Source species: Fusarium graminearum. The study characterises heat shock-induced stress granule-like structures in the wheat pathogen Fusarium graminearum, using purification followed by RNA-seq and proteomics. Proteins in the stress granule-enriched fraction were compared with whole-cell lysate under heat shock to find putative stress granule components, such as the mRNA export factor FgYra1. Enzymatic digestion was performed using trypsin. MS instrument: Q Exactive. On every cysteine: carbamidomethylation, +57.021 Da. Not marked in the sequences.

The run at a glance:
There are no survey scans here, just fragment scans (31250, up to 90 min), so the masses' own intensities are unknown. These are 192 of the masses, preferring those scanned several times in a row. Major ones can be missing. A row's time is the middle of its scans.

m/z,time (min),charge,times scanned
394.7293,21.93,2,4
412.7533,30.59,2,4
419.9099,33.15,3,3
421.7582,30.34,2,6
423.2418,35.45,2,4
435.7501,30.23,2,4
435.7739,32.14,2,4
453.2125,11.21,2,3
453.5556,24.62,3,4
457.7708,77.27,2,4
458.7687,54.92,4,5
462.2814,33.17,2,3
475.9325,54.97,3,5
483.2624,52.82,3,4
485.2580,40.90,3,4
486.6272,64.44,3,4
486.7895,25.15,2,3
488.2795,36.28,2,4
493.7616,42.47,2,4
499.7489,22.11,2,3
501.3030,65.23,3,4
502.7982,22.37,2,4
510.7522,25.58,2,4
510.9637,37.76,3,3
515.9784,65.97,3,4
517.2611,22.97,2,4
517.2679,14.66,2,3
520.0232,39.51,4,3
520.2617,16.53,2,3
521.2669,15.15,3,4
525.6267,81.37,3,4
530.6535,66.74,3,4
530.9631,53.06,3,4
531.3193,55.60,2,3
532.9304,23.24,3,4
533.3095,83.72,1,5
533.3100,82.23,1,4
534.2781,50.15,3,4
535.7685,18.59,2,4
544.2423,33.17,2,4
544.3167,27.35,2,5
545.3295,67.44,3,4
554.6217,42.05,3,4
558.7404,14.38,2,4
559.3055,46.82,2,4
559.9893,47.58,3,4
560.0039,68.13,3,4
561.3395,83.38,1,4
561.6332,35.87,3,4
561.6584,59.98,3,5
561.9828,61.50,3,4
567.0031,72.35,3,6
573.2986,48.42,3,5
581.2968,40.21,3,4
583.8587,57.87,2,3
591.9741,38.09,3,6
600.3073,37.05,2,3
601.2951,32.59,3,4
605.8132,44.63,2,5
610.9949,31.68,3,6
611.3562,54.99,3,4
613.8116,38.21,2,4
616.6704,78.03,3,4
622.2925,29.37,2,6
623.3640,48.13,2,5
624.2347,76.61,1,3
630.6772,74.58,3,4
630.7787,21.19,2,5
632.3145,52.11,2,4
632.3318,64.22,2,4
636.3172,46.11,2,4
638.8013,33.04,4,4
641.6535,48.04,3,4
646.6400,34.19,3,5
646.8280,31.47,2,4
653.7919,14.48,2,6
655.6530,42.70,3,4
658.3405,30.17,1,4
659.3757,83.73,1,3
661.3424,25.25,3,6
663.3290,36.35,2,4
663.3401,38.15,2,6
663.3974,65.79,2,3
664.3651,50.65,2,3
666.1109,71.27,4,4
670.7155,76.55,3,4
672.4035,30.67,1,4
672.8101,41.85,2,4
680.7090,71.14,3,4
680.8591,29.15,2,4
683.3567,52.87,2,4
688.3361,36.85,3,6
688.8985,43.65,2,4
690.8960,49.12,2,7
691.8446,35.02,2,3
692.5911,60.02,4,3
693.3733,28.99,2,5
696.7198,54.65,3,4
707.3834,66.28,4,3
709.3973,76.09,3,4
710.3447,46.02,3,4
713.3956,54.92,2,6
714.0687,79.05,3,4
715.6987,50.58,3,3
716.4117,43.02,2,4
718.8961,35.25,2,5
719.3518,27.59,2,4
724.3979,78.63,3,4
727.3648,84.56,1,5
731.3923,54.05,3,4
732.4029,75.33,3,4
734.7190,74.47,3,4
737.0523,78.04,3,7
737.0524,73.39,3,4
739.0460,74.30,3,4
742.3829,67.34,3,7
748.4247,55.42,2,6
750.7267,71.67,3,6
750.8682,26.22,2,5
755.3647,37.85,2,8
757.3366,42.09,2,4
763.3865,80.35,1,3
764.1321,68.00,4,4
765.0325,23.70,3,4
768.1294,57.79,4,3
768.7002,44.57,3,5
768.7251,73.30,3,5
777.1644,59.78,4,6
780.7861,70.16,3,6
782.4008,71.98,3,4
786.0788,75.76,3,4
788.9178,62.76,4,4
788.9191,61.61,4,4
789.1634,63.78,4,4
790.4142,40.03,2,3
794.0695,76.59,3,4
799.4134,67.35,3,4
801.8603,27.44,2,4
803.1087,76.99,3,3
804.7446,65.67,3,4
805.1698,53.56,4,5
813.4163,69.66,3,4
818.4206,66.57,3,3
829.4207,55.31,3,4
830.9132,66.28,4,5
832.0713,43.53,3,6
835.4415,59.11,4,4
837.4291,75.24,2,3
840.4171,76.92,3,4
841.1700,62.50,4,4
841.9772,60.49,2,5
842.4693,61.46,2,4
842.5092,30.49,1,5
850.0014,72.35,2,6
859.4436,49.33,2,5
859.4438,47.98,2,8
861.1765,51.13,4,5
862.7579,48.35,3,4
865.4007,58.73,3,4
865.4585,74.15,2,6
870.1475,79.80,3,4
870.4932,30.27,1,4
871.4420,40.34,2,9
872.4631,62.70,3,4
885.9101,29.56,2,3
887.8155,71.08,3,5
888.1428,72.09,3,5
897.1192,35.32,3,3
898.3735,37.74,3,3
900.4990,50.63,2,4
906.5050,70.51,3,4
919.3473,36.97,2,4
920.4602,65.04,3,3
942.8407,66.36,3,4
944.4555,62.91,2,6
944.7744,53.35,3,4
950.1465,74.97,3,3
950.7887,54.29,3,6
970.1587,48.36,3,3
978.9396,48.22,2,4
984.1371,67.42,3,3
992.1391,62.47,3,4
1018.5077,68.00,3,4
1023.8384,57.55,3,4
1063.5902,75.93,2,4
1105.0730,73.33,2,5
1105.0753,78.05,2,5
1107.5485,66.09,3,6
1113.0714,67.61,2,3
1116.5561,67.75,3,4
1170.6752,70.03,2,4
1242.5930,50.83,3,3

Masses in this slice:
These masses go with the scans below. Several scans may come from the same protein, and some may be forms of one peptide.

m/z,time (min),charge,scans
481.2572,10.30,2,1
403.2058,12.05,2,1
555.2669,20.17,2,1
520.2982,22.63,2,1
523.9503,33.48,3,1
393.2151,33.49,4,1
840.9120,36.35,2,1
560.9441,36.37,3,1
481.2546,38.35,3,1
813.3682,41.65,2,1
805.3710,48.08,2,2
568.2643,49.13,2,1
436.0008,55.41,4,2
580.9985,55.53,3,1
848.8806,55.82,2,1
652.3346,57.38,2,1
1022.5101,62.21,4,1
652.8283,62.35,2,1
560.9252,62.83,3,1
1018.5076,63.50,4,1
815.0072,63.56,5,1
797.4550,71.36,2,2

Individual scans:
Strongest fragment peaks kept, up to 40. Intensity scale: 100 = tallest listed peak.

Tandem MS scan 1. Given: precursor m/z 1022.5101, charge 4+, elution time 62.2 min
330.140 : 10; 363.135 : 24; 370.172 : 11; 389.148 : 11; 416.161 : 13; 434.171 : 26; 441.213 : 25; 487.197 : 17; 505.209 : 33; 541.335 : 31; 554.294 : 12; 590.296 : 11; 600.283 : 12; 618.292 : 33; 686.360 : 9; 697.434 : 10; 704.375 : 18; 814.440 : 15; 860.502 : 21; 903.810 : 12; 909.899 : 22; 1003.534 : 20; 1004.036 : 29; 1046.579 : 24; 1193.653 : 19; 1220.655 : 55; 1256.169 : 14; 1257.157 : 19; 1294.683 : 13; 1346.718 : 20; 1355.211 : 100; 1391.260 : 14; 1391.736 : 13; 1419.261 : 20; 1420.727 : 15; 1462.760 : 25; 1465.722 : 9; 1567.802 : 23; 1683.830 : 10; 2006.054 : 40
Fragment ions: {"541.34": "y5", "697.43": "y6", "860.50": "y7", "1046.58": "y8", "1193.65": "y9", "1294.68": "y10", "1567.80": "y12", "2006.05": "y16", "1003.53": "y16²⁺", "1220.66": "y20²⁺", "1256.17": "y21²⁺", "1355.21": "y23²⁺", "903.81": "y23³⁺", "1419.26": "y25²⁺", "1462.76": "y26²⁺", "363.14": "b4", "434.17": "b5", "505.21": "b6", "618.29": "b7", "1346.72": "y23-NH3²⁺", "370.17": "b5-CH4SO", "416.16": "b5-H2O", "441.21": "b6-CH4SO", "487.20": "b6-H2O", "554.29": "b7-CH4SO", "600.28": "b7-H2O", "590.30": "a7", "330.14": "internal SNQ", "389.15": "internal DSW", "1004.04": "y16²⁺ isotope"}
Interpretation: ASGM(ox)AAISESNQSGAPTAPLSHPLIDSWTFWYRPPISK [90%]

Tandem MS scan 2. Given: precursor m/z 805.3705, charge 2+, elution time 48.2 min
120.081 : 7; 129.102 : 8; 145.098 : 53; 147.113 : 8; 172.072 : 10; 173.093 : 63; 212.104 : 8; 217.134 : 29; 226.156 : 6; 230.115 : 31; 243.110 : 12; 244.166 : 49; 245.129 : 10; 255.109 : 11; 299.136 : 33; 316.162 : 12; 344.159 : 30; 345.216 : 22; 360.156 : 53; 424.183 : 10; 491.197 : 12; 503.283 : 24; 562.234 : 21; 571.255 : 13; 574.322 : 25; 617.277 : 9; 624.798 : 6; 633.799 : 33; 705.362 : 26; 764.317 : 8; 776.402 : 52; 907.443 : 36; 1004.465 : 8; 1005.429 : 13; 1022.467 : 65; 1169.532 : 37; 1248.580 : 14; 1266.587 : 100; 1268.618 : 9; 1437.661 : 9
Fragment ions: {"147.11": "y1", "244.17": "y2", "345.22": "y3", "503.28": "y5", "574.32": "y6", "705.36": "y7", "776.40": "y8", "907.44": "y9", "1022.47": "y10", "1169.53": "y11", "1266.59": "y12", "633.80": "y12²⁺", "1437.66": "y14", "173.09": "b2", "230.12": "b3", "344.16": "b4", "129.10": "y1-H2O", "226.16": "y2-H2O", "1004.47": "y10-H2O", "1005.43": "y10-NH3", "1248.58": "y12-H2O", "624.80": "y12-H2O²⁺", "212.10": "b3-H2O", "424.18": "b5-NH3", "571.26": "b6-NH3", "145.10": "a2", "316.16": "a4", "172.07": "internal GN", "217.13": "internal PF-CO", "243.11": "internal AGN", "245.13": "internal PF", "360.16": "internal PFD", "491.20": "internal PFDM", "562.23": "internal PFDMA", "120.08": "F immonium"}
Interpretation: TAGNPFDMAMASATPK [99%]

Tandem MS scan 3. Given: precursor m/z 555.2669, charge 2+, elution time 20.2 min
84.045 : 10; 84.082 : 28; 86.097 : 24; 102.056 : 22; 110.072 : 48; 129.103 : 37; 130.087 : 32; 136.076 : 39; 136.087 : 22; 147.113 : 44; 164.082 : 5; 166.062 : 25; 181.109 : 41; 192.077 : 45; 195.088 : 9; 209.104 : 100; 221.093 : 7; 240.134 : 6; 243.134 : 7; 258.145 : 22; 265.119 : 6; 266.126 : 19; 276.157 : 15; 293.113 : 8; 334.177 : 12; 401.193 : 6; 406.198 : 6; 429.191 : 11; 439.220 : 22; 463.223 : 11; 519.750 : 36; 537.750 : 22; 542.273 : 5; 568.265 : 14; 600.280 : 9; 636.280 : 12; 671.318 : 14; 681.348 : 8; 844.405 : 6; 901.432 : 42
Fragment ions: {"147.11": "y1", "276.16": "y2", "439.22": "y3", "568.27": "y4", "681.35": "y5", "844.41": "y6", "901.43": "y7", "519.75": "y8²⁺", "209.10": "b2", "266.13": "b3", "429.19": "b4", "542.27": "b5", "671.32": "b6", "129.10": "y1-H2O", "130.09": "y1-NH3", "258.15": "y2-H2O", "181.11": "a2", "401.19": "a4", "195.09": "internal HG", "221.09": "internal GY", "243.13": "internal IE", "265.12": "internal EY-CO", "293.11": "internal EY", "334.18": "internal GYI", "406.20": "internal YIE", "463.22": "internal GYIE", "84.05": "E-H2O immonium", "84.08": "K-NH3 immonium", "86.10": "L/I immonium", "102.06": "E immonium", "110.07": "H immonium", "136.08": "Y immonium"}
Interpretation: AHGYIEYEK [99%]

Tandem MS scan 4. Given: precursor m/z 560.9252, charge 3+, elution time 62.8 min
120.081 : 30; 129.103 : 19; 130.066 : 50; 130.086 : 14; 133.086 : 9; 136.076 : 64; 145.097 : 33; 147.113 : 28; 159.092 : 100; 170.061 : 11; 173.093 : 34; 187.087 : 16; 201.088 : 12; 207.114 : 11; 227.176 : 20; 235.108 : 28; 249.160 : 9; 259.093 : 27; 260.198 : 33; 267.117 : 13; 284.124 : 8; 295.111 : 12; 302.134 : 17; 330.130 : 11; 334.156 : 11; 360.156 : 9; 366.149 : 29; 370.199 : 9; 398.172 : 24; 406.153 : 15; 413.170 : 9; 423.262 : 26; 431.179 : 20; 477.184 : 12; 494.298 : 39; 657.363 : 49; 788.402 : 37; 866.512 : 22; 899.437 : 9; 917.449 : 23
Fragment ions: {"147.11": "y1", "260.20": "y2", "423.26": "y3", "494.30": "y4", "657.36": "y5", "788.40": "y6", "917.45": "y7", "173.09": "b2", "302.13": "b3", "431.18": "b4", "129.10": "y1-H2O", "130.09": "y1-NH3", "899.44": "y7-H2O", "284.12": "b3-H2O", "413.17": "b4-H2O", "145.10": "a2", "201.09": "internal AE", "207.11": "internal YA-CO", "235.11": "internal YA", "259.09": "internal EE", "267.12": "internal MY-CO", "295.11": "internal MY", "330.13": "internal AEE", "334.16": "internal FW", "366.15": "internal MYA", "398.17": "internal YAY", "120.08": "F immonium", "136.08": "Y immonium", "159.09": "W immonium"}
Interpretation: TAEEFWEMYAYLK [99%]

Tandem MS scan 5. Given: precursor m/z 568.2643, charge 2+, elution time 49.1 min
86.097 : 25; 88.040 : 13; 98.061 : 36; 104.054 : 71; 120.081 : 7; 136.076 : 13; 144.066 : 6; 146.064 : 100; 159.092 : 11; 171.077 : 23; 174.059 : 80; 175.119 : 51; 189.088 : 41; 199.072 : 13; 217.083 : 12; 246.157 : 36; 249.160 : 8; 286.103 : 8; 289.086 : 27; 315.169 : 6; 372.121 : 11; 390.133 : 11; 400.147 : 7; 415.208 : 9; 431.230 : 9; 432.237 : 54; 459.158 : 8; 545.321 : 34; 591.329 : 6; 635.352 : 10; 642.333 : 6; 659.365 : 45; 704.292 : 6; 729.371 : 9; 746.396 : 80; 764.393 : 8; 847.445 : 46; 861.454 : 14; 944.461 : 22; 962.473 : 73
Fragment ions: {"175.12": "y1", "246.16": "y2", "432.24": "y3", "545.32": "y4", "659.37": "y5", "746.40": "y6", "847.45": "y7", "962.47": "y8", "174.06": "b1", "289.09": "b2", "390.13": "b3", "704.29": "b6", "415.21": "y3-NH3", "642.33": "y5-NH3", "729.37": "y6-NH3", "944.46": "y8-H2O", "372.12": "b3-H2O", "459.16": "b4-H2O", "146.06": "a1", "171.08": "internal TS-H2O", "189.09": "internal TS", "199.07": "internal DT-H2O", "217.08": "internal DT", "315.17": "internal SNL", "86.10": "L/I immonium", "88.04": "D immonium", "104.05": "M immonium", "159.09": "W immonium"}
Interpretation: (ac)-MDTSNLWAR [99%]

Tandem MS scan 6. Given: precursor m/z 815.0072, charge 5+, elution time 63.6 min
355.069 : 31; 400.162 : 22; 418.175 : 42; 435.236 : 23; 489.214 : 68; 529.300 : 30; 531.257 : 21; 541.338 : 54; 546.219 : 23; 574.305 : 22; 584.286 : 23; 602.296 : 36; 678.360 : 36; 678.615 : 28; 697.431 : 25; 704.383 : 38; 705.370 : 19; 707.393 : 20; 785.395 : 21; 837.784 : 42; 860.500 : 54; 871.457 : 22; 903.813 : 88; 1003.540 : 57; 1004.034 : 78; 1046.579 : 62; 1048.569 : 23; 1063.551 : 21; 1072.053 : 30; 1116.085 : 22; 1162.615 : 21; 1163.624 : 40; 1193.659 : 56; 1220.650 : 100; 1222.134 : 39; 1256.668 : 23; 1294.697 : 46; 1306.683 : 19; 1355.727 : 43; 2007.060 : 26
Compared with scan 1, the neutral mass is about 16.01 Da lighter. Recurring here: scan 1's y6, y7, y8, y9, y10, y16²⁺, y20²⁺ and y23³⁺.
Fragment ions: {"541.34": "y5", "697.43": "y6", "860.50": "y7", "1046.58": "y8", "1193.66": "y9", "1294.70": "y10", "1003.54": "y16²⁺", "1072.05": "y17²⁺", "1220.65": "y20²⁺", "837.78": "y21³⁺", "1306.68": "y22²⁺", "871.46": "y22³⁺", "903.81": "y23³⁺", "418.18": "b5", "489.21": "b6", "602.30": "b7", "1063.55": "y17-NH3²⁺", "1163.62": "y19-NH3²⁺", "400.16": "b5-H2O", "584.29": "b7-H2O", "574.31": "a7", "435.24": "internal PLSH", "1004.03": "y16²⁺ isotope"}
Interpretation: ASGMAAISESNQSGAPTAPLSHPLIDSWTFWYRPPISK [90%]

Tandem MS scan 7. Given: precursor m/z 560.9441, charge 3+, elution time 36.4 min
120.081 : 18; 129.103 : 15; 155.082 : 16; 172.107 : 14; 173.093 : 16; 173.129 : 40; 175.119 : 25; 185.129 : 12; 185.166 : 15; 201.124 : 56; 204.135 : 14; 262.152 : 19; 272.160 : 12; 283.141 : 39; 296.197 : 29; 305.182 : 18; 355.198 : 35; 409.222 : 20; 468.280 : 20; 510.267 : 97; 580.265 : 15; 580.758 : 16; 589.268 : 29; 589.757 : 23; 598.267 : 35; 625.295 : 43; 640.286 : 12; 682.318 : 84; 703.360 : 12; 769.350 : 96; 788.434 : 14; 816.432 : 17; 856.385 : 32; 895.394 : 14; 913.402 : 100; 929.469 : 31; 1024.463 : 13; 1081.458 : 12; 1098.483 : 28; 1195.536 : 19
Fragment ions: {"175.12": "y1", "262.15": "y2", "409.22": "y3", "510.27": "y4", "625.30": "y5", "682.32": "y6", "769.35": "y7", "856.39": "y8", "913.40": "y9", "1098.48": "y11", "1195.54": "y12", "598.27": "y12²⁺", "201.12": "b2", "895.39": "y9-H2O", "1081.46": "y11-NH3", "589.27": "y12-H2O²⁺", "589.76": "y12-NH3²⁺", "640.29": "y13-NH3²⁺", "296.20": "b3-H2O", "468.28": "b5-H2O", "173.13": "a2", "155.08": "internal PG", "173.09": "internal AT", "185.13": "internal LA", "272.16": "internal SLA", "283.14": "internal PGQ", "120.08": "F immonium"}
Interpretation: LSLATPGQGSSGDTFSR [99%]

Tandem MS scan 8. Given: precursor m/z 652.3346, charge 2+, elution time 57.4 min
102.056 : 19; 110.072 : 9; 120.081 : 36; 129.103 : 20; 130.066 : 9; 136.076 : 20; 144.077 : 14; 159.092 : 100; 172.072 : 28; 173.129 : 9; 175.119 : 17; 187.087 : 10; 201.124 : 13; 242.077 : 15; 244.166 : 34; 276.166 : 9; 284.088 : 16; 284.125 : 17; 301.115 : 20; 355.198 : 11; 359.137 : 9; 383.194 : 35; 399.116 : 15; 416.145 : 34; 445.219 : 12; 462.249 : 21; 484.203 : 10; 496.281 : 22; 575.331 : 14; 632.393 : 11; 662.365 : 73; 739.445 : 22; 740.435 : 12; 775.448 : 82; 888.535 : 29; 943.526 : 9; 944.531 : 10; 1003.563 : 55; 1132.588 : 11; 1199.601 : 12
Fragment ions: {"175.12": "y1", "276.17": "y2", "462.25": "y3", "575.33": "y4", "662.37": "y5", "775.45": "y6", "888.54": "y7", "1003.56": "y8", "1132.59": "y9", "172.07": "b2", "301.12": "b3", "416.15": "b4", "445.22": "y3-NH3", "284.09": "b3-NH3", "399.12": "b4-NH3", "144.08": "a2", "173.13": "internal LS-CO", "201.12": "internal LS", "102.06": "E immonium", "159.09": "W immonium"}
Interpretation: NGEDILSIWTR [99%]

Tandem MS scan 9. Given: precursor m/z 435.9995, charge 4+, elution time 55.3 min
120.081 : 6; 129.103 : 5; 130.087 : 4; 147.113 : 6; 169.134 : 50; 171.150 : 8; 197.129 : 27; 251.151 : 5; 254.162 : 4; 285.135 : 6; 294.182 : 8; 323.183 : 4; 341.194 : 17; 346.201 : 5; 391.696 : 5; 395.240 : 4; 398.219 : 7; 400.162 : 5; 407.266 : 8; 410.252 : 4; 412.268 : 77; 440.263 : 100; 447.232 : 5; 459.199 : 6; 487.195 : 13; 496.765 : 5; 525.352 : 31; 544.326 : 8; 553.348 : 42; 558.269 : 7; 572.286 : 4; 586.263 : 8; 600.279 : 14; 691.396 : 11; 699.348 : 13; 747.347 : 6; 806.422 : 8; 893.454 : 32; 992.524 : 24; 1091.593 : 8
Fragment ions: {"147.11": "y1", "294.18": "y2", "407.27": "y3", "544.33": "y4", "691.40": "y5", "346.20": "y5²⁺", "806.42": "y6", "893.45": "y7", "447.23": "y7²⁺", "992.52": "y8", "496.77": "y8²⁺", "1091.59": "y9", "254.16": "b2", "341.19": "b3", "440.26": "b4", "553.35": "b5", "129.10": "y1-H2O", "130.09": "y1-NH3", "323.18": "b3-H2O", "412.27": "a4", "525.35": "a5", "169.13": "internal PV-CO", "197.13": "internal PV", "251.15": "internal HL", "285.14": "internal FH", "398.22": "internal FHL", "400.16": "internal DFH", "487.20": "internal SDFH", "120.08": "F immonium"}
Interpretation: RPSVLPVVSDFHLFK [99%]

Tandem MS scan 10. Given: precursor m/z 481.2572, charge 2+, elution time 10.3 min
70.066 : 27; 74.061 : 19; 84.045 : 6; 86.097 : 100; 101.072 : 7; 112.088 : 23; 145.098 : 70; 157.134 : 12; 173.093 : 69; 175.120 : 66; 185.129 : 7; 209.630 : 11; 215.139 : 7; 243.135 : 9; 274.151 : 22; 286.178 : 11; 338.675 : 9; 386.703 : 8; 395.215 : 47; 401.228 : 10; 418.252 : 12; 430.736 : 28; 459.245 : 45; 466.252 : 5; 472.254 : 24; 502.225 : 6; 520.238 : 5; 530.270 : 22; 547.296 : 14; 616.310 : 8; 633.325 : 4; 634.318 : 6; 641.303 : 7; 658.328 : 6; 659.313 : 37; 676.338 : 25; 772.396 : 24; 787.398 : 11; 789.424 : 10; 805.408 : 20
Fragment ions: {"175.12": "y1", "418.25": "y3", "547.30": "y4", "274.15": "y4²⁺", "676.34": "y5", "338.68": "y5²⁺", "789.42": "y6", "395.22": "y6²⁺", "430.74": "y7²⁺", "173.09": "b2", "286.18": "b3", "787.40": "b7", "401.23": "y3-NH3", "530.27": "y4-NH3", "658.33": "y5-H2O", "659.31": "y5-NH3", "772.40": "y6-NH3", "386.70": "y6-NH3²⁺", "74.06": "a1", "145.10": "a2", "472.25": "precursor-H2O²⁺", "157.13": "internal AI-CO", "185.13": "internal AI", "215.14": "internal IE-CO", "243.14": "internal IE", "502.23": "internal EESR", "84.05": "E-H2O immonium", "86.10": "L/I immonium", "112.09": "R-NH3 immonium"}
Interpretation: TAIEESRR [99%]

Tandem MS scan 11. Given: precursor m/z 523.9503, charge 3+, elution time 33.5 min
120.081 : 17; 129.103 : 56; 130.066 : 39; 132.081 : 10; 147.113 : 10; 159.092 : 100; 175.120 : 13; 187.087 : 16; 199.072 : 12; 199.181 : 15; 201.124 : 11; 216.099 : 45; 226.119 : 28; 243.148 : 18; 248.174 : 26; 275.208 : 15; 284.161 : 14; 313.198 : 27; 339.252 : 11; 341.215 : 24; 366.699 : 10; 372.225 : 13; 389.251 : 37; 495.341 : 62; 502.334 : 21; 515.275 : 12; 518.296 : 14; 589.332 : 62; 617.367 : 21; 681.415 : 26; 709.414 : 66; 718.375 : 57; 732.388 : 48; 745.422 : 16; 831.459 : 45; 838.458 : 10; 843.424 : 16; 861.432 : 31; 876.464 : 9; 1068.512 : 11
Fragment ions: {"147.11": "y1", "275.21": "y2", "389.25": "y3", "502.33": "y4", "617.37": "y5", "732.39": "y6", "366.70": "y6²⁺", "861.43": "y7", "313.20": "b3", "709.41": "b6", "838.46": "b7", "1068.51": "b9", "372.23": "y3-NH3", "843.42": "y7-H2O", "129.10": "a2", "681.42": "a6", "243.15": "internal NK", "159.09": "W immonium"}
Interpretation: GVRPIWEDDINKK [99%]
Another precursor seems to contribute: TNLEAELTR, 2+, precursor 523.78. Ions: y1 175.12, b2 216.10, y4 518.30, y5 589.33, y6 718.38, y7 831.46

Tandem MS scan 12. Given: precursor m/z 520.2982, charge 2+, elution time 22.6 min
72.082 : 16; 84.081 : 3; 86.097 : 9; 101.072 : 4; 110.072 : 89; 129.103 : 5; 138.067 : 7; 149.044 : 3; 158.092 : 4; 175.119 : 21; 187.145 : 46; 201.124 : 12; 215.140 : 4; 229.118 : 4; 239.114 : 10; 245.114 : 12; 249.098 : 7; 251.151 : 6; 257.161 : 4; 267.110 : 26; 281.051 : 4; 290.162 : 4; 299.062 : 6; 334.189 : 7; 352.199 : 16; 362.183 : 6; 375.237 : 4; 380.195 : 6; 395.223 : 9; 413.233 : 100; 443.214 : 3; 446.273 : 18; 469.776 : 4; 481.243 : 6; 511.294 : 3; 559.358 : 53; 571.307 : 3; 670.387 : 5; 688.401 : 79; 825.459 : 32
Fragment ions: {"175.12": "y1", "375.24": "y3", "446.27": "y4", "559.36": "y5", "688.40": "y6", "825.46": "y7", "413.23": "y7²⁺", "469.78": "y8²⁺", "215.14": "b2", "352.20": "b3", "481.24": "b4", "158.09": "y1-NH3", "257.16": "y2-NH3", "670.39": "y6-H2O", "334.19": "b3-H2O", "187.15": "a2", "511.29": "precursor-H2O²⁺", "201.12": "internal TV", "239.11": "internal HE-CO", "249.10": "internal HE-H2O", "251.15": "internal LH", "267.11": "internal HE", "362.18": "internal LHE-H2O", "380.20": "internal LHE", "72.08": "V immonium", "86.10": "L/I immonium", "110.07": "H immonium"}
Interpretation: TLHEIATVR [99%]

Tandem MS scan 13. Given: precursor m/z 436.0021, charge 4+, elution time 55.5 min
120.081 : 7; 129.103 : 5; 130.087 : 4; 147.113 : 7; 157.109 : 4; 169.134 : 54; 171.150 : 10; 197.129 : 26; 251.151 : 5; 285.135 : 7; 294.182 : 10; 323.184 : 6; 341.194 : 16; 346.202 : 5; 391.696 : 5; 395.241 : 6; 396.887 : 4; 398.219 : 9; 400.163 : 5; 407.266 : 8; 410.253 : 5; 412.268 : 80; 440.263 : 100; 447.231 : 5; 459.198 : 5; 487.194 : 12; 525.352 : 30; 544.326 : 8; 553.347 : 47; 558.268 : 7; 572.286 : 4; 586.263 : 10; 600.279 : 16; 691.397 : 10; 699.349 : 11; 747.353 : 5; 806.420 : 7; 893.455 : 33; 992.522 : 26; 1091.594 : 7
The same precursor as scan 9 and at about the same time. The peaks in common include that scan's y4, y5, y5²⁺, y6, y7, y7²⁺, y8 and y9.
Fragment ions: {"147.11": "y1", "294.18": "y2", "407.27": "y3", "544.33": "y4", "691.40": "y5", "346.20": "y5²⁺", "806.42": "y6", "893.46": "y7", "447.23": "y7²⁺", "992.52": "y8", "1091.59": "y9", "396.89": "y10³⁺", "341.19": "b3", "440.26": "b4", "553.35": "b5", "129.10": "y1-H2O", "130.09": "y1-NH3", "323.18": "b3-H2O", "412.27": "a4", "525.35": "a5", "169.13": "internal PV-CO", "197.13": "internal PV", "251.15": "internal HL", "285.14": "internal FH", "398.22": "internal FHL", "400.16": "internal DFH", "487.19": "internal SDFH", "120.08": "F immonium"}
Interpretation: RPSVLPVVSDFHLFK [99%]

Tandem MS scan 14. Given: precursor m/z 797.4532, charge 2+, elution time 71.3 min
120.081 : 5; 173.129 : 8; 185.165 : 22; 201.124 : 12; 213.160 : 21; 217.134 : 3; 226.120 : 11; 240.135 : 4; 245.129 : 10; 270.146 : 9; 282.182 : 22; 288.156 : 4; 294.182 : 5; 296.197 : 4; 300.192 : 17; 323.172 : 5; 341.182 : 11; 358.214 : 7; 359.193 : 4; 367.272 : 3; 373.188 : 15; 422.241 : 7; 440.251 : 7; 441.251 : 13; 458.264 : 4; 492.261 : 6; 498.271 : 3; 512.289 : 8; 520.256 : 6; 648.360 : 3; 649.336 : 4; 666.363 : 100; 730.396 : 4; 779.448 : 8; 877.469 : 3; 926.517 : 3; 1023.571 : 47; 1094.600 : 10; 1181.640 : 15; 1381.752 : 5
Fragment ions: {"1381.75": "y14", "213.16": "b2", "300.19": "b3", "458.26": "b5", "282.18": "b3-H2O", "440.25": "b5-H2O", "185.17": "a2", "359.19": "internal ISAS", "120.08": "F immonium"}
Interpretation: VISASSKNGKAFGLSK [55%]; something else [45%]

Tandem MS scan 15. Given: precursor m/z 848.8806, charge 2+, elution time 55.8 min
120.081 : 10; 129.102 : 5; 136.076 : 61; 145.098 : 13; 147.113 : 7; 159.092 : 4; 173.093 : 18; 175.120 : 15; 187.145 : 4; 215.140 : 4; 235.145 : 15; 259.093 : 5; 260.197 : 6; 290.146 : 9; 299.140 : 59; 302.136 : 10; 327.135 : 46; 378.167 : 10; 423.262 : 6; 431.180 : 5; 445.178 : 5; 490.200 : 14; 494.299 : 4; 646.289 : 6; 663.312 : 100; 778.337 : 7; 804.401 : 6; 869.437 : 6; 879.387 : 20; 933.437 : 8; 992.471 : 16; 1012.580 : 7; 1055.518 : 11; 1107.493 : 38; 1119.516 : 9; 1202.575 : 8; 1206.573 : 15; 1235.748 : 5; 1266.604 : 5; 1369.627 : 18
Compared with scan 4, the neutral mass is about 15.99 Da heavier. Recurring here: scan 4's b2, b3, b4, y1, y2, y3 and y4. Shifted by that mass: scan 4's y6 to 804.40, y7 to 933.44.
Fragment ions: {"147.11": "y1", "260.20": "y2", "423.26": "y3", "494.30": "y4", "804.40": "y6", "933.44": "y7", "1119.52": "y8", "1266.60": "y9", "173.09": "b2", "302.14": "b3", "431.18": "b4", "129.10": "y1-H2O", "1055.52": "y8-CH4SO", "145.10": "a2", "120.08": "F immonium", "136.08": "Y immonium", "159.09": "W immonium"}
Interpretation: TAEEFWEM(ox)YAYLK [99%]
Another precursor seems to contribute: YYYVDITDPFEDR, 2+, precursor 848.38. Ions: y1 175.12, y2 290.15, b2 327.14, b3 490.20, y5 663.31, y6 778.34, y7 879.39, y8 992.47, y9 1107.49, y10 1206.57, y11 1369.63

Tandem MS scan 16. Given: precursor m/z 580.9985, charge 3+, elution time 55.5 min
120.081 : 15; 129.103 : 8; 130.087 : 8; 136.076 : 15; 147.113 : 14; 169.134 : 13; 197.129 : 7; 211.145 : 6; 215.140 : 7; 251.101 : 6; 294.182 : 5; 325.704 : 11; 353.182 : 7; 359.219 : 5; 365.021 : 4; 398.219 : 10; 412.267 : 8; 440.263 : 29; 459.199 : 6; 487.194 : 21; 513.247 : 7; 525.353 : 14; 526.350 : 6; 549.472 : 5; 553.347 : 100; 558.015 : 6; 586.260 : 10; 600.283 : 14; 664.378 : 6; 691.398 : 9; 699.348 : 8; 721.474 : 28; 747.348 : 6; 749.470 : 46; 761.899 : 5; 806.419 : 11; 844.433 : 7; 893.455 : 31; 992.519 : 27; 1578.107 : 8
The same neutral mass as scan 9, at another charge and at about the same time. Shared peaks include that scan's b4, b5, y1, y2, y5, y6, y7 and y8.
Fragment ions: {"147.11": "y1", "294.18": "y2", "691.40": "y5", "806.42": "y6", "893.46": "y7", "992.52": "y8", "440.26": "b4", "553.35": "b5", "325.70": "b6²⁺", "749.47": "b7", "129.10": "y1-H2O", "130.09": "y1-NH3", "412.27": "a4", "525.35": "a5", "721.47": "a7", "169.13": "internal PV-CO", "197.13": "internal PV", "211.15": "internal LP", "398.22": "internal FHL", "487.19": "internal SDFH", "513.25": "internal DFHL", "120.08": "F immonium"}
Interpretation: RPSVLPVVSDFHLFK [99%]

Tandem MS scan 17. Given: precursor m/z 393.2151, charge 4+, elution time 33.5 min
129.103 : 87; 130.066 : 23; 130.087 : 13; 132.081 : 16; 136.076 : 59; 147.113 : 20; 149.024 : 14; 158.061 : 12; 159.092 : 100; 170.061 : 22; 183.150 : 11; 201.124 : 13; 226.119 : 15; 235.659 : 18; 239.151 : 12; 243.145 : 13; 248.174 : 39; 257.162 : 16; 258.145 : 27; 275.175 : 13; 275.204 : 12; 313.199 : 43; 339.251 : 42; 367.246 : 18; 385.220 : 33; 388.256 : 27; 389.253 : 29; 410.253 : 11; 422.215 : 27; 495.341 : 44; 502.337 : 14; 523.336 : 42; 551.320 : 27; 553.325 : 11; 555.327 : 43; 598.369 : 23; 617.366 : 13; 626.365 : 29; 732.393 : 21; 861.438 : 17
Same neutral mass as scan 11, in a different charge state and at about the same time. The peaks in common include that scan's b3, y1, y3, y4, y5, y6 and y7.
Fragment ions: {"147.11": "y1", "389.25": "y3", "502.34": "y4", "617.37": "y5", "732.39": "y6", "861.44": "y7", "313.20": "b3", "410.25": "b4", "523.34": "b5", "130.09": "y1-NH3", "422.22": "y7-H2O²⁺", "129.10": "a2", "495.34": "a5", "243.15": "internal NK", "367.25": "internal RPI", "553.33": "internal RPIW", "159.09": "W immonium"}
Interpretation: GVRPIWEDDINKK [99%]

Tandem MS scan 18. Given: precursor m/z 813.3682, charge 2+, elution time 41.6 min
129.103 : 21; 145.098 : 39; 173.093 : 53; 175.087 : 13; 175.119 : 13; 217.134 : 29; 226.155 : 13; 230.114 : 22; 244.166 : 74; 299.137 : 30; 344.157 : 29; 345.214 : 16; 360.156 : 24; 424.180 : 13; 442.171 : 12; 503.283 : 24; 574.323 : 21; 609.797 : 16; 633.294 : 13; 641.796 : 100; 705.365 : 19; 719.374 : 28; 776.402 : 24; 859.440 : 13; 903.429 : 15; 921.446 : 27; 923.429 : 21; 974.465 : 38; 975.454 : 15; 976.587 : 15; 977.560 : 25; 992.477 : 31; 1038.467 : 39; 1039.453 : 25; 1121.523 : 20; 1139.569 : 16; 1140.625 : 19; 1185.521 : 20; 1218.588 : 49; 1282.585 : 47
Compared with scan 2, the neutral mass is about 16.00 Da heavier. Shared peaks include scan 2's b3, b4, y2, y3, y5, y6, y7 and y8. Shifted by that mass, divided by the ion's charge: scan 2's y9 to 923.43, y10 to 1038.47, y11 to 1185.52, y12 to 1282.59, y12²⁺ to 641.80.
Fragment ions: {"244.17": "y2", "345.21": "y3", "503.28": "y5", "574.32": "y6", "705.37": "y7", "776.40": "y8", "923.43": "y9", "1038.47": "y10", "1185.52": "y11", "1282.59": "y12", "641.80": "y12²⁺", "173.09": "b2", "230.11": "b3", "344.16": "b4", "129.10": "y1-H2O", "226.16": "y2-H2O", "859.44": "y9-CH4SO", "974.47": "y10-CH4SO", "1218.59": "y12-CH4SO", "609.80": "y12-CH4SO²⁺", "424.18": "b5-NH3", "145.10": "a2", "360.16": "internal PFD"}
Interpretation: TAGNPFDM(ox)AMASATPK [99%]

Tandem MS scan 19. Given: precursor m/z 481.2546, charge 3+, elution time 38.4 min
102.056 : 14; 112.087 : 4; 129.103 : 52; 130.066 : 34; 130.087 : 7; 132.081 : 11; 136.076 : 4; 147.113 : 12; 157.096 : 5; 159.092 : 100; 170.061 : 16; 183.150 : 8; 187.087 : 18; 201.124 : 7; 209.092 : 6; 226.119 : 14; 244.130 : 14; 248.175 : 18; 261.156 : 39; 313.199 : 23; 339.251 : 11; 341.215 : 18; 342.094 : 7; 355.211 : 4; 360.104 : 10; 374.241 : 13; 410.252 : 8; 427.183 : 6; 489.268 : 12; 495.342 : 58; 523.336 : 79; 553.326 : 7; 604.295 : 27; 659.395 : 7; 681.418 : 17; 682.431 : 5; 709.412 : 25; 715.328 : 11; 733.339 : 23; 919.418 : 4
Against scan 11, this peptide measures about 128.09 Da lighter. Recurring here: that scan's b3, b6 and y1. Moved by the same mass: scan 11's y3 to 261.16 (y2 here), y4 to 374.24 (y3 here), y5 to 489.27 (y4 here), y6 to 604.30 (y5 here), y7 to 733.34 (y6 here).
Fragment ions: {"147.11": "y1", "261.16": "y2", "374.24": "y3", "489.27": "y4", "604.30": "y5", "733.34": "y6", "919.42": "y7", "157.10": "b2", "313.20": "b3", "410.25": "b4", "523.34": "b5", "709.41": "b6", "355.21": "b6²⁺", "130.09": "y1-NH3", "244.13": "y2-NH3", "715.33": "y6-H2O", "129.10": "a2", "495.34": "a5", "681.42": "a6", "342.09": "internal EDD-H2O", "360.10": "internal EDD", "553.33": "internal RPIW", "102.06": "E immonium", "112.09": "R-NH3 immonium", "159.09": "W immonium"}
Interpretation: GVRPIWEDDINK [99%]

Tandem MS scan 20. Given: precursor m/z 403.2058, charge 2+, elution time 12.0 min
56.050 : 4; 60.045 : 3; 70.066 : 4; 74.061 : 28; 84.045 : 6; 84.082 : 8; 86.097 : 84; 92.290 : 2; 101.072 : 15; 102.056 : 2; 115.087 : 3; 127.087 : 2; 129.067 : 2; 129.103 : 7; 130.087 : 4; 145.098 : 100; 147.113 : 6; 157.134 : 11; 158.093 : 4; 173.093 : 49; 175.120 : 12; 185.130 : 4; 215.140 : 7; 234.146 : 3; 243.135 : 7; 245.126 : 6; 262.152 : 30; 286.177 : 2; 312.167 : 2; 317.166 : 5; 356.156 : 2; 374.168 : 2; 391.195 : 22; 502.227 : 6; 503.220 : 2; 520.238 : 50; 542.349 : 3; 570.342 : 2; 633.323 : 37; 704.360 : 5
Compared with scan 10, this peptide measures about 156.10 Da lighter. Shared peaks include that scan's b2, b3 and y1. Shifted by that mass, divided by the ion's charge: that scan's y3 to 262.15 (y2 here), y4 to 391.20 (y3 here), y5 to 520.24 (y4 here), y6 to 633.32 (y5 here), y6²⁺ to 317.17 (y5²⁺ here).
Fragment ions: {"175.12": "y1", "262.15": "y2", "391.20": "y3", "520.24": "y4", "633.32": "y5", "317.17": "y5²⁺", "704.36": "y6", "173.09": "b2", "286.18": "b3", "158.09": "y1-NH3", "245.13": "y2-NH3", "374.17": "y3-NH3", "502.23": "y4-H2O", "74.06": "a1", "145.10": "a2", "157.13": "internal AI-CO", "185.13": "internal AI", "215.14": "internal IE-CO", "243.14": "internal IE", "60.05": "S immonium", "84.05": "E-H2O immonium", "86.10": "L/I immonium", "102.06": "E immonium"}
Interpretation: TAIEESR [99%]

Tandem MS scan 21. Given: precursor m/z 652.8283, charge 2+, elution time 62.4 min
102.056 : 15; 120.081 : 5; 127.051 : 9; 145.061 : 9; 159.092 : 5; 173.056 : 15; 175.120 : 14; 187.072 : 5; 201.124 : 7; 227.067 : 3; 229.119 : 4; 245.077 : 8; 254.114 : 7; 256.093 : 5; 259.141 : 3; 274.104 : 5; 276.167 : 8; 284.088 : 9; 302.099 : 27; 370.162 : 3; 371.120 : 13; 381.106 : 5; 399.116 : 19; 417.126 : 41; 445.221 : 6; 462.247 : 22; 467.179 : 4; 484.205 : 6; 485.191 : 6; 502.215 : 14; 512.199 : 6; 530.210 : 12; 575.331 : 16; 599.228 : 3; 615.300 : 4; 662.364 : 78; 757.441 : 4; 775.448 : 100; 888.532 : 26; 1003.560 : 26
Compared with scan 8, the neutral mass is about 0.99 Da heavier. The peaks in common include scan 8's y1, y2, y3, y4, y5, y6, y7 and y8. Shifted by that mass: scan 8's b2 to 173.06, b3 to 302.10, b4 to 417.13.
Fragment ions: {"175.12": "y1", "276.17": "y2", "462.25": "y3", "575.33": "y4", "662.36": "y5", "775.45": "y6", "888.53": "y7", "1003.56": "y8", "173.06": "b2", "302.10": "b3", "417.13": "b4", "530.21": "b5", "259.14": "y2-NH3", "445.22": "y3-NH3", "757.44": "y6-H2O", "284.09": "b3-H2O", "399.12": "b4-H2O", "512.20": "b5-H2O", "145.06": "a2", "274.10": "a3", "502.22": "a5", "187.07": "internal GE", "201.12": "internal LS", "227.07": "internal ED-H2O", "229.12": "internal DI", "245.08": "internal ED", "102.06": "E immonium", "159.09": "W immonium"}
Interpretation: N(deam)GEDILSIWTR [99%]

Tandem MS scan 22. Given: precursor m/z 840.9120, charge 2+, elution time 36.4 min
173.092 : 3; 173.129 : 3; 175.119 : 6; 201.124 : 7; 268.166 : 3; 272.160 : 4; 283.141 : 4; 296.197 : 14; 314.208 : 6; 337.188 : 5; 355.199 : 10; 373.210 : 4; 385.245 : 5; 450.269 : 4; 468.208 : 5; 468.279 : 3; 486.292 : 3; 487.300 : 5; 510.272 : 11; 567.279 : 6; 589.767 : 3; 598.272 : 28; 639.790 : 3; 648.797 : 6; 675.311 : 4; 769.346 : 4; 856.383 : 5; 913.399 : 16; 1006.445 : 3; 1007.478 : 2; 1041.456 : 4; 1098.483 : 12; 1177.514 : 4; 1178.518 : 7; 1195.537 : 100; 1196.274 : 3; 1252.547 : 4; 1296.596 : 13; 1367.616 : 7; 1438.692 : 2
Same neutral mass as scan 7, in a different charge state and at about the same time. The peaks in common include scan 7's y1, y4, y7, y8, y9, y11, y12 and y12²⁺.
Fragment ions: {"175.12": "y1", "510.27": "y4", "769.35": "y7", "856.38": "y8", "913.40": "y9", "1041.46": "y10", "1098.48": "y11", "1195.54": "y12", "598.27": "y12²⁺", "1296.60": "y13", "648.80": "y13²⁺", "1367.62": "y14", "201.12": "b2", "314.21": "b3", "385.25": "b4", "486.29": "b5", "1177.51": "y12-H2O", "1178.52": "y12-NH3", "589.77": "y12-NH3²⁺", "639.79": "y13-H2O²⁺", "675.31": "y14-H2O²⁺", "296.20": "b3-H2O", "468.28": "b5-H2O", "173.13": "a2", "173.09": "internal AT", "272.16": "internal SLA", "283.14": "internal PGQ", "373.21": "internal SLAT"}
Interpretation: LSLATPGQGSSGDTFSR [99%]

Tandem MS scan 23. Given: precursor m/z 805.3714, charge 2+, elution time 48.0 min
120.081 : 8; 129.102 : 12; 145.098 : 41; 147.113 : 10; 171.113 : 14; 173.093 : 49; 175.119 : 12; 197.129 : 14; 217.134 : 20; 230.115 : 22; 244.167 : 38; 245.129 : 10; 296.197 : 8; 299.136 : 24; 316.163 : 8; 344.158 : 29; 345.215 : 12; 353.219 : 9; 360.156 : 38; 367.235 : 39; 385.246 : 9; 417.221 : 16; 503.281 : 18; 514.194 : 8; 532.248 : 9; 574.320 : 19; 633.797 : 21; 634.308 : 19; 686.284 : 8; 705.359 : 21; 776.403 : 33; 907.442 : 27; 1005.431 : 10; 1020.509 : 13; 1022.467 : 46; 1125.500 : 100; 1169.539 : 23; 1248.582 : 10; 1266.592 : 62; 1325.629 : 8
The same precursor as scan 2 and at about the same time. Shared peaks include that scan's y6, y7, y8, y9, y10, y11, y12 and y12²⁺.
Fragment ions: {"147.11": "y1", "244.17": "y2", "345.22": "y3", "503.28": "y5", "574.32": "y6", "705.36": "y7", "776.40": "y8", "907.44": "y9", "1022.47": "y10", "1169.54": "y11", "1266.59": "y12", "633.80": "y12²⁺", "173.09": "b2", "230.12": "b3", "344.16": "b4", "129.10": "y1-H2O", "1005.43": "y10-NH3", "1248.58": "y12-H2O", "686.28": "b7-NH3", "145.10": "a2", "316.16": "a4", "217.13": "internal PF-CO", "245.13": "internal PF", "360.16": "internal PFD", "120.08": "F immonium"}
Interpretation: TAGNPFDMAMASATPK [99%]

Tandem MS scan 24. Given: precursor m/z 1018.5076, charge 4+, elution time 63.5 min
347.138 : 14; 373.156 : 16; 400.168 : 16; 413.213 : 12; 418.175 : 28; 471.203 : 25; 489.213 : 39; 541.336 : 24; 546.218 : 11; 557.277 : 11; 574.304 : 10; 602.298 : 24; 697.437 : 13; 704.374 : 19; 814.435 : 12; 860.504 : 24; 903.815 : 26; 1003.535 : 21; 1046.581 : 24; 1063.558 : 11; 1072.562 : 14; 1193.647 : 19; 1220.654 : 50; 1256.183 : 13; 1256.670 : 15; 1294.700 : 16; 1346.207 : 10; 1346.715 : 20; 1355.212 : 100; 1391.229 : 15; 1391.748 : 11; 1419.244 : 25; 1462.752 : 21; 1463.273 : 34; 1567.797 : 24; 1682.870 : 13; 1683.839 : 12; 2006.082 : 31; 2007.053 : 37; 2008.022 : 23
The same neutral mass as scan 6, at another charge and at about the same time. Recurring here: scan 6's y6, y7, y8, y9, y10, y16²⁺, y20²⁺ and y23³⁺.
Fragment ions: {"541.34": "y5", "697.44": "y6", "860.50": "y7", "1046.58": "y8", "1193.65": "y9", "1294.70": "y10", "1567.80": "y12", "2006.08": "y16", "1003.54": "y16²⁺", "1220.65": "y20²⁺", "1355.21": "y23²⁺", "903.82": "y23³⁺", "1419.24": "y25²⁺", "1462.75": "y26²⁺", "347.14": "b4", "418.18": "b5", "489.21": "b6", "602.30": "b7", "1063.56": "y17-NH3²⁺", "1346.21": "y23-H2O²⁺", "1346.72": "y23-NH3²⁺", "400.17": "b5-H2O", "471.20": "b6-H2O", "574.30": "a7"}
Interpretation: ASGMAAISESNQSGAPTAPLSHPLIDSWTFWYRPPISK [90%]

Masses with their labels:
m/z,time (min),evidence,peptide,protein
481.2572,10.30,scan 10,TAIEESRR,Uncharacterized protein (A0A2H3G4X7)
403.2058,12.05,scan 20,TAIEESR,Uncharacterized protein (A0A2H3G4X7)
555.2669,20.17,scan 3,AHGYIEYEK,Uncharacterized protein (A0A2H3G4X7)
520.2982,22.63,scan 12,TLHEIATVR,Uncharacterized protein (A0A2H3G4X7)
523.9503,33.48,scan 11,GVRPIWEDDINKK,Uncharacterized protein (A0A2H3G4X7)
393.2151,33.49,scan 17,GVRPIWEDDINKK,Uncharacterized protein (A0A2H3G4X7)
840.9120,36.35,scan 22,LSLATPGQGSSGDTFSR,Uncharacterized protein (A0A2H3G4X7)
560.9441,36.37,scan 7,LSLATPGQGSSGDTFSR,Uncharacterized protein (A0A2H3G4X7)
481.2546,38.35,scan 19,GVRPIWEDDINK,Uncharacterized protein (A0A2H3G4X7)
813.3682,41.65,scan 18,TAGNPFDM(ox)AMASATPK,Uncharacterized protein (A0A2H3G4X7)
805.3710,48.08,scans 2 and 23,TAGNPFDMAMASATPK,Uncharacterized protein (A0A2H3G4X7)
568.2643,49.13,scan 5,(ac)-MDTSNLWAR,Uncharacterized protein (A0A2H3G4X7)
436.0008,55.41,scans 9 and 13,RPSVLPVVSDFHLFK,Uncharacterized protein (A0A2H3G4X7)
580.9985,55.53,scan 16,RPSVLPVVSDFHLFK,Uncharacterized protein (A0A2H3G4X7)
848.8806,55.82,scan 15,TAEEFWEM(ox)YAYLK,Uncharacterized protein (A0A2H3G4X7)
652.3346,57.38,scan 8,NGEDILSIWTR,Uncharacterized protein (A0A2H3G4X7)
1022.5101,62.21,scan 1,ASGM(ox)AAISESNQSGAPTAPLSHPLIDSWTFWYRPPISK,Uncharacterized protein (A0A2H3G4X7)
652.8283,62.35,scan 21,N(deam)GEDILSIWTR,Uncharacterized protein (A0A2H3G4X7)
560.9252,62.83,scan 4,TAEEFWEMYAYLK,Uncharacterized protein (A0A2H3G4X7)
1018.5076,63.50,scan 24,ASGMAAISESNQSGAPTAPLSHPLIDSWTFWYRPPISK,Uncharacterized protein (A0A2H3G4X7)
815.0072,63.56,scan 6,ASGMAAISESNQSGAPTAPLSHPLIDSWTFWYRPPISK,Uncharacterized protein (A0A2H3G4X7)
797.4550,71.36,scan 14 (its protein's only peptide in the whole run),VISASSKNGKAFGLSK (uncertain),"Dipeptidyl-peptidase V (A0A2H3GE73), if the peptide is right (rests on one peptide)"

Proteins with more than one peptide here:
- Scans 1, 2, 3, 4, 5, 6, 7, 8, 9, 10, 11, 12, 13, 15, 16, 17, 18, 19, 20, 21, 22, 23 and 24: 13 peptides of Uncharacterized protein (FUG_LOCUS104012, A0A2H3G4X7, Gibberella zeae). These scans cover residues 1-9, 16-32, 89-104, 114-197, 199-211, 256-266 and 304-311 of its 338 residues.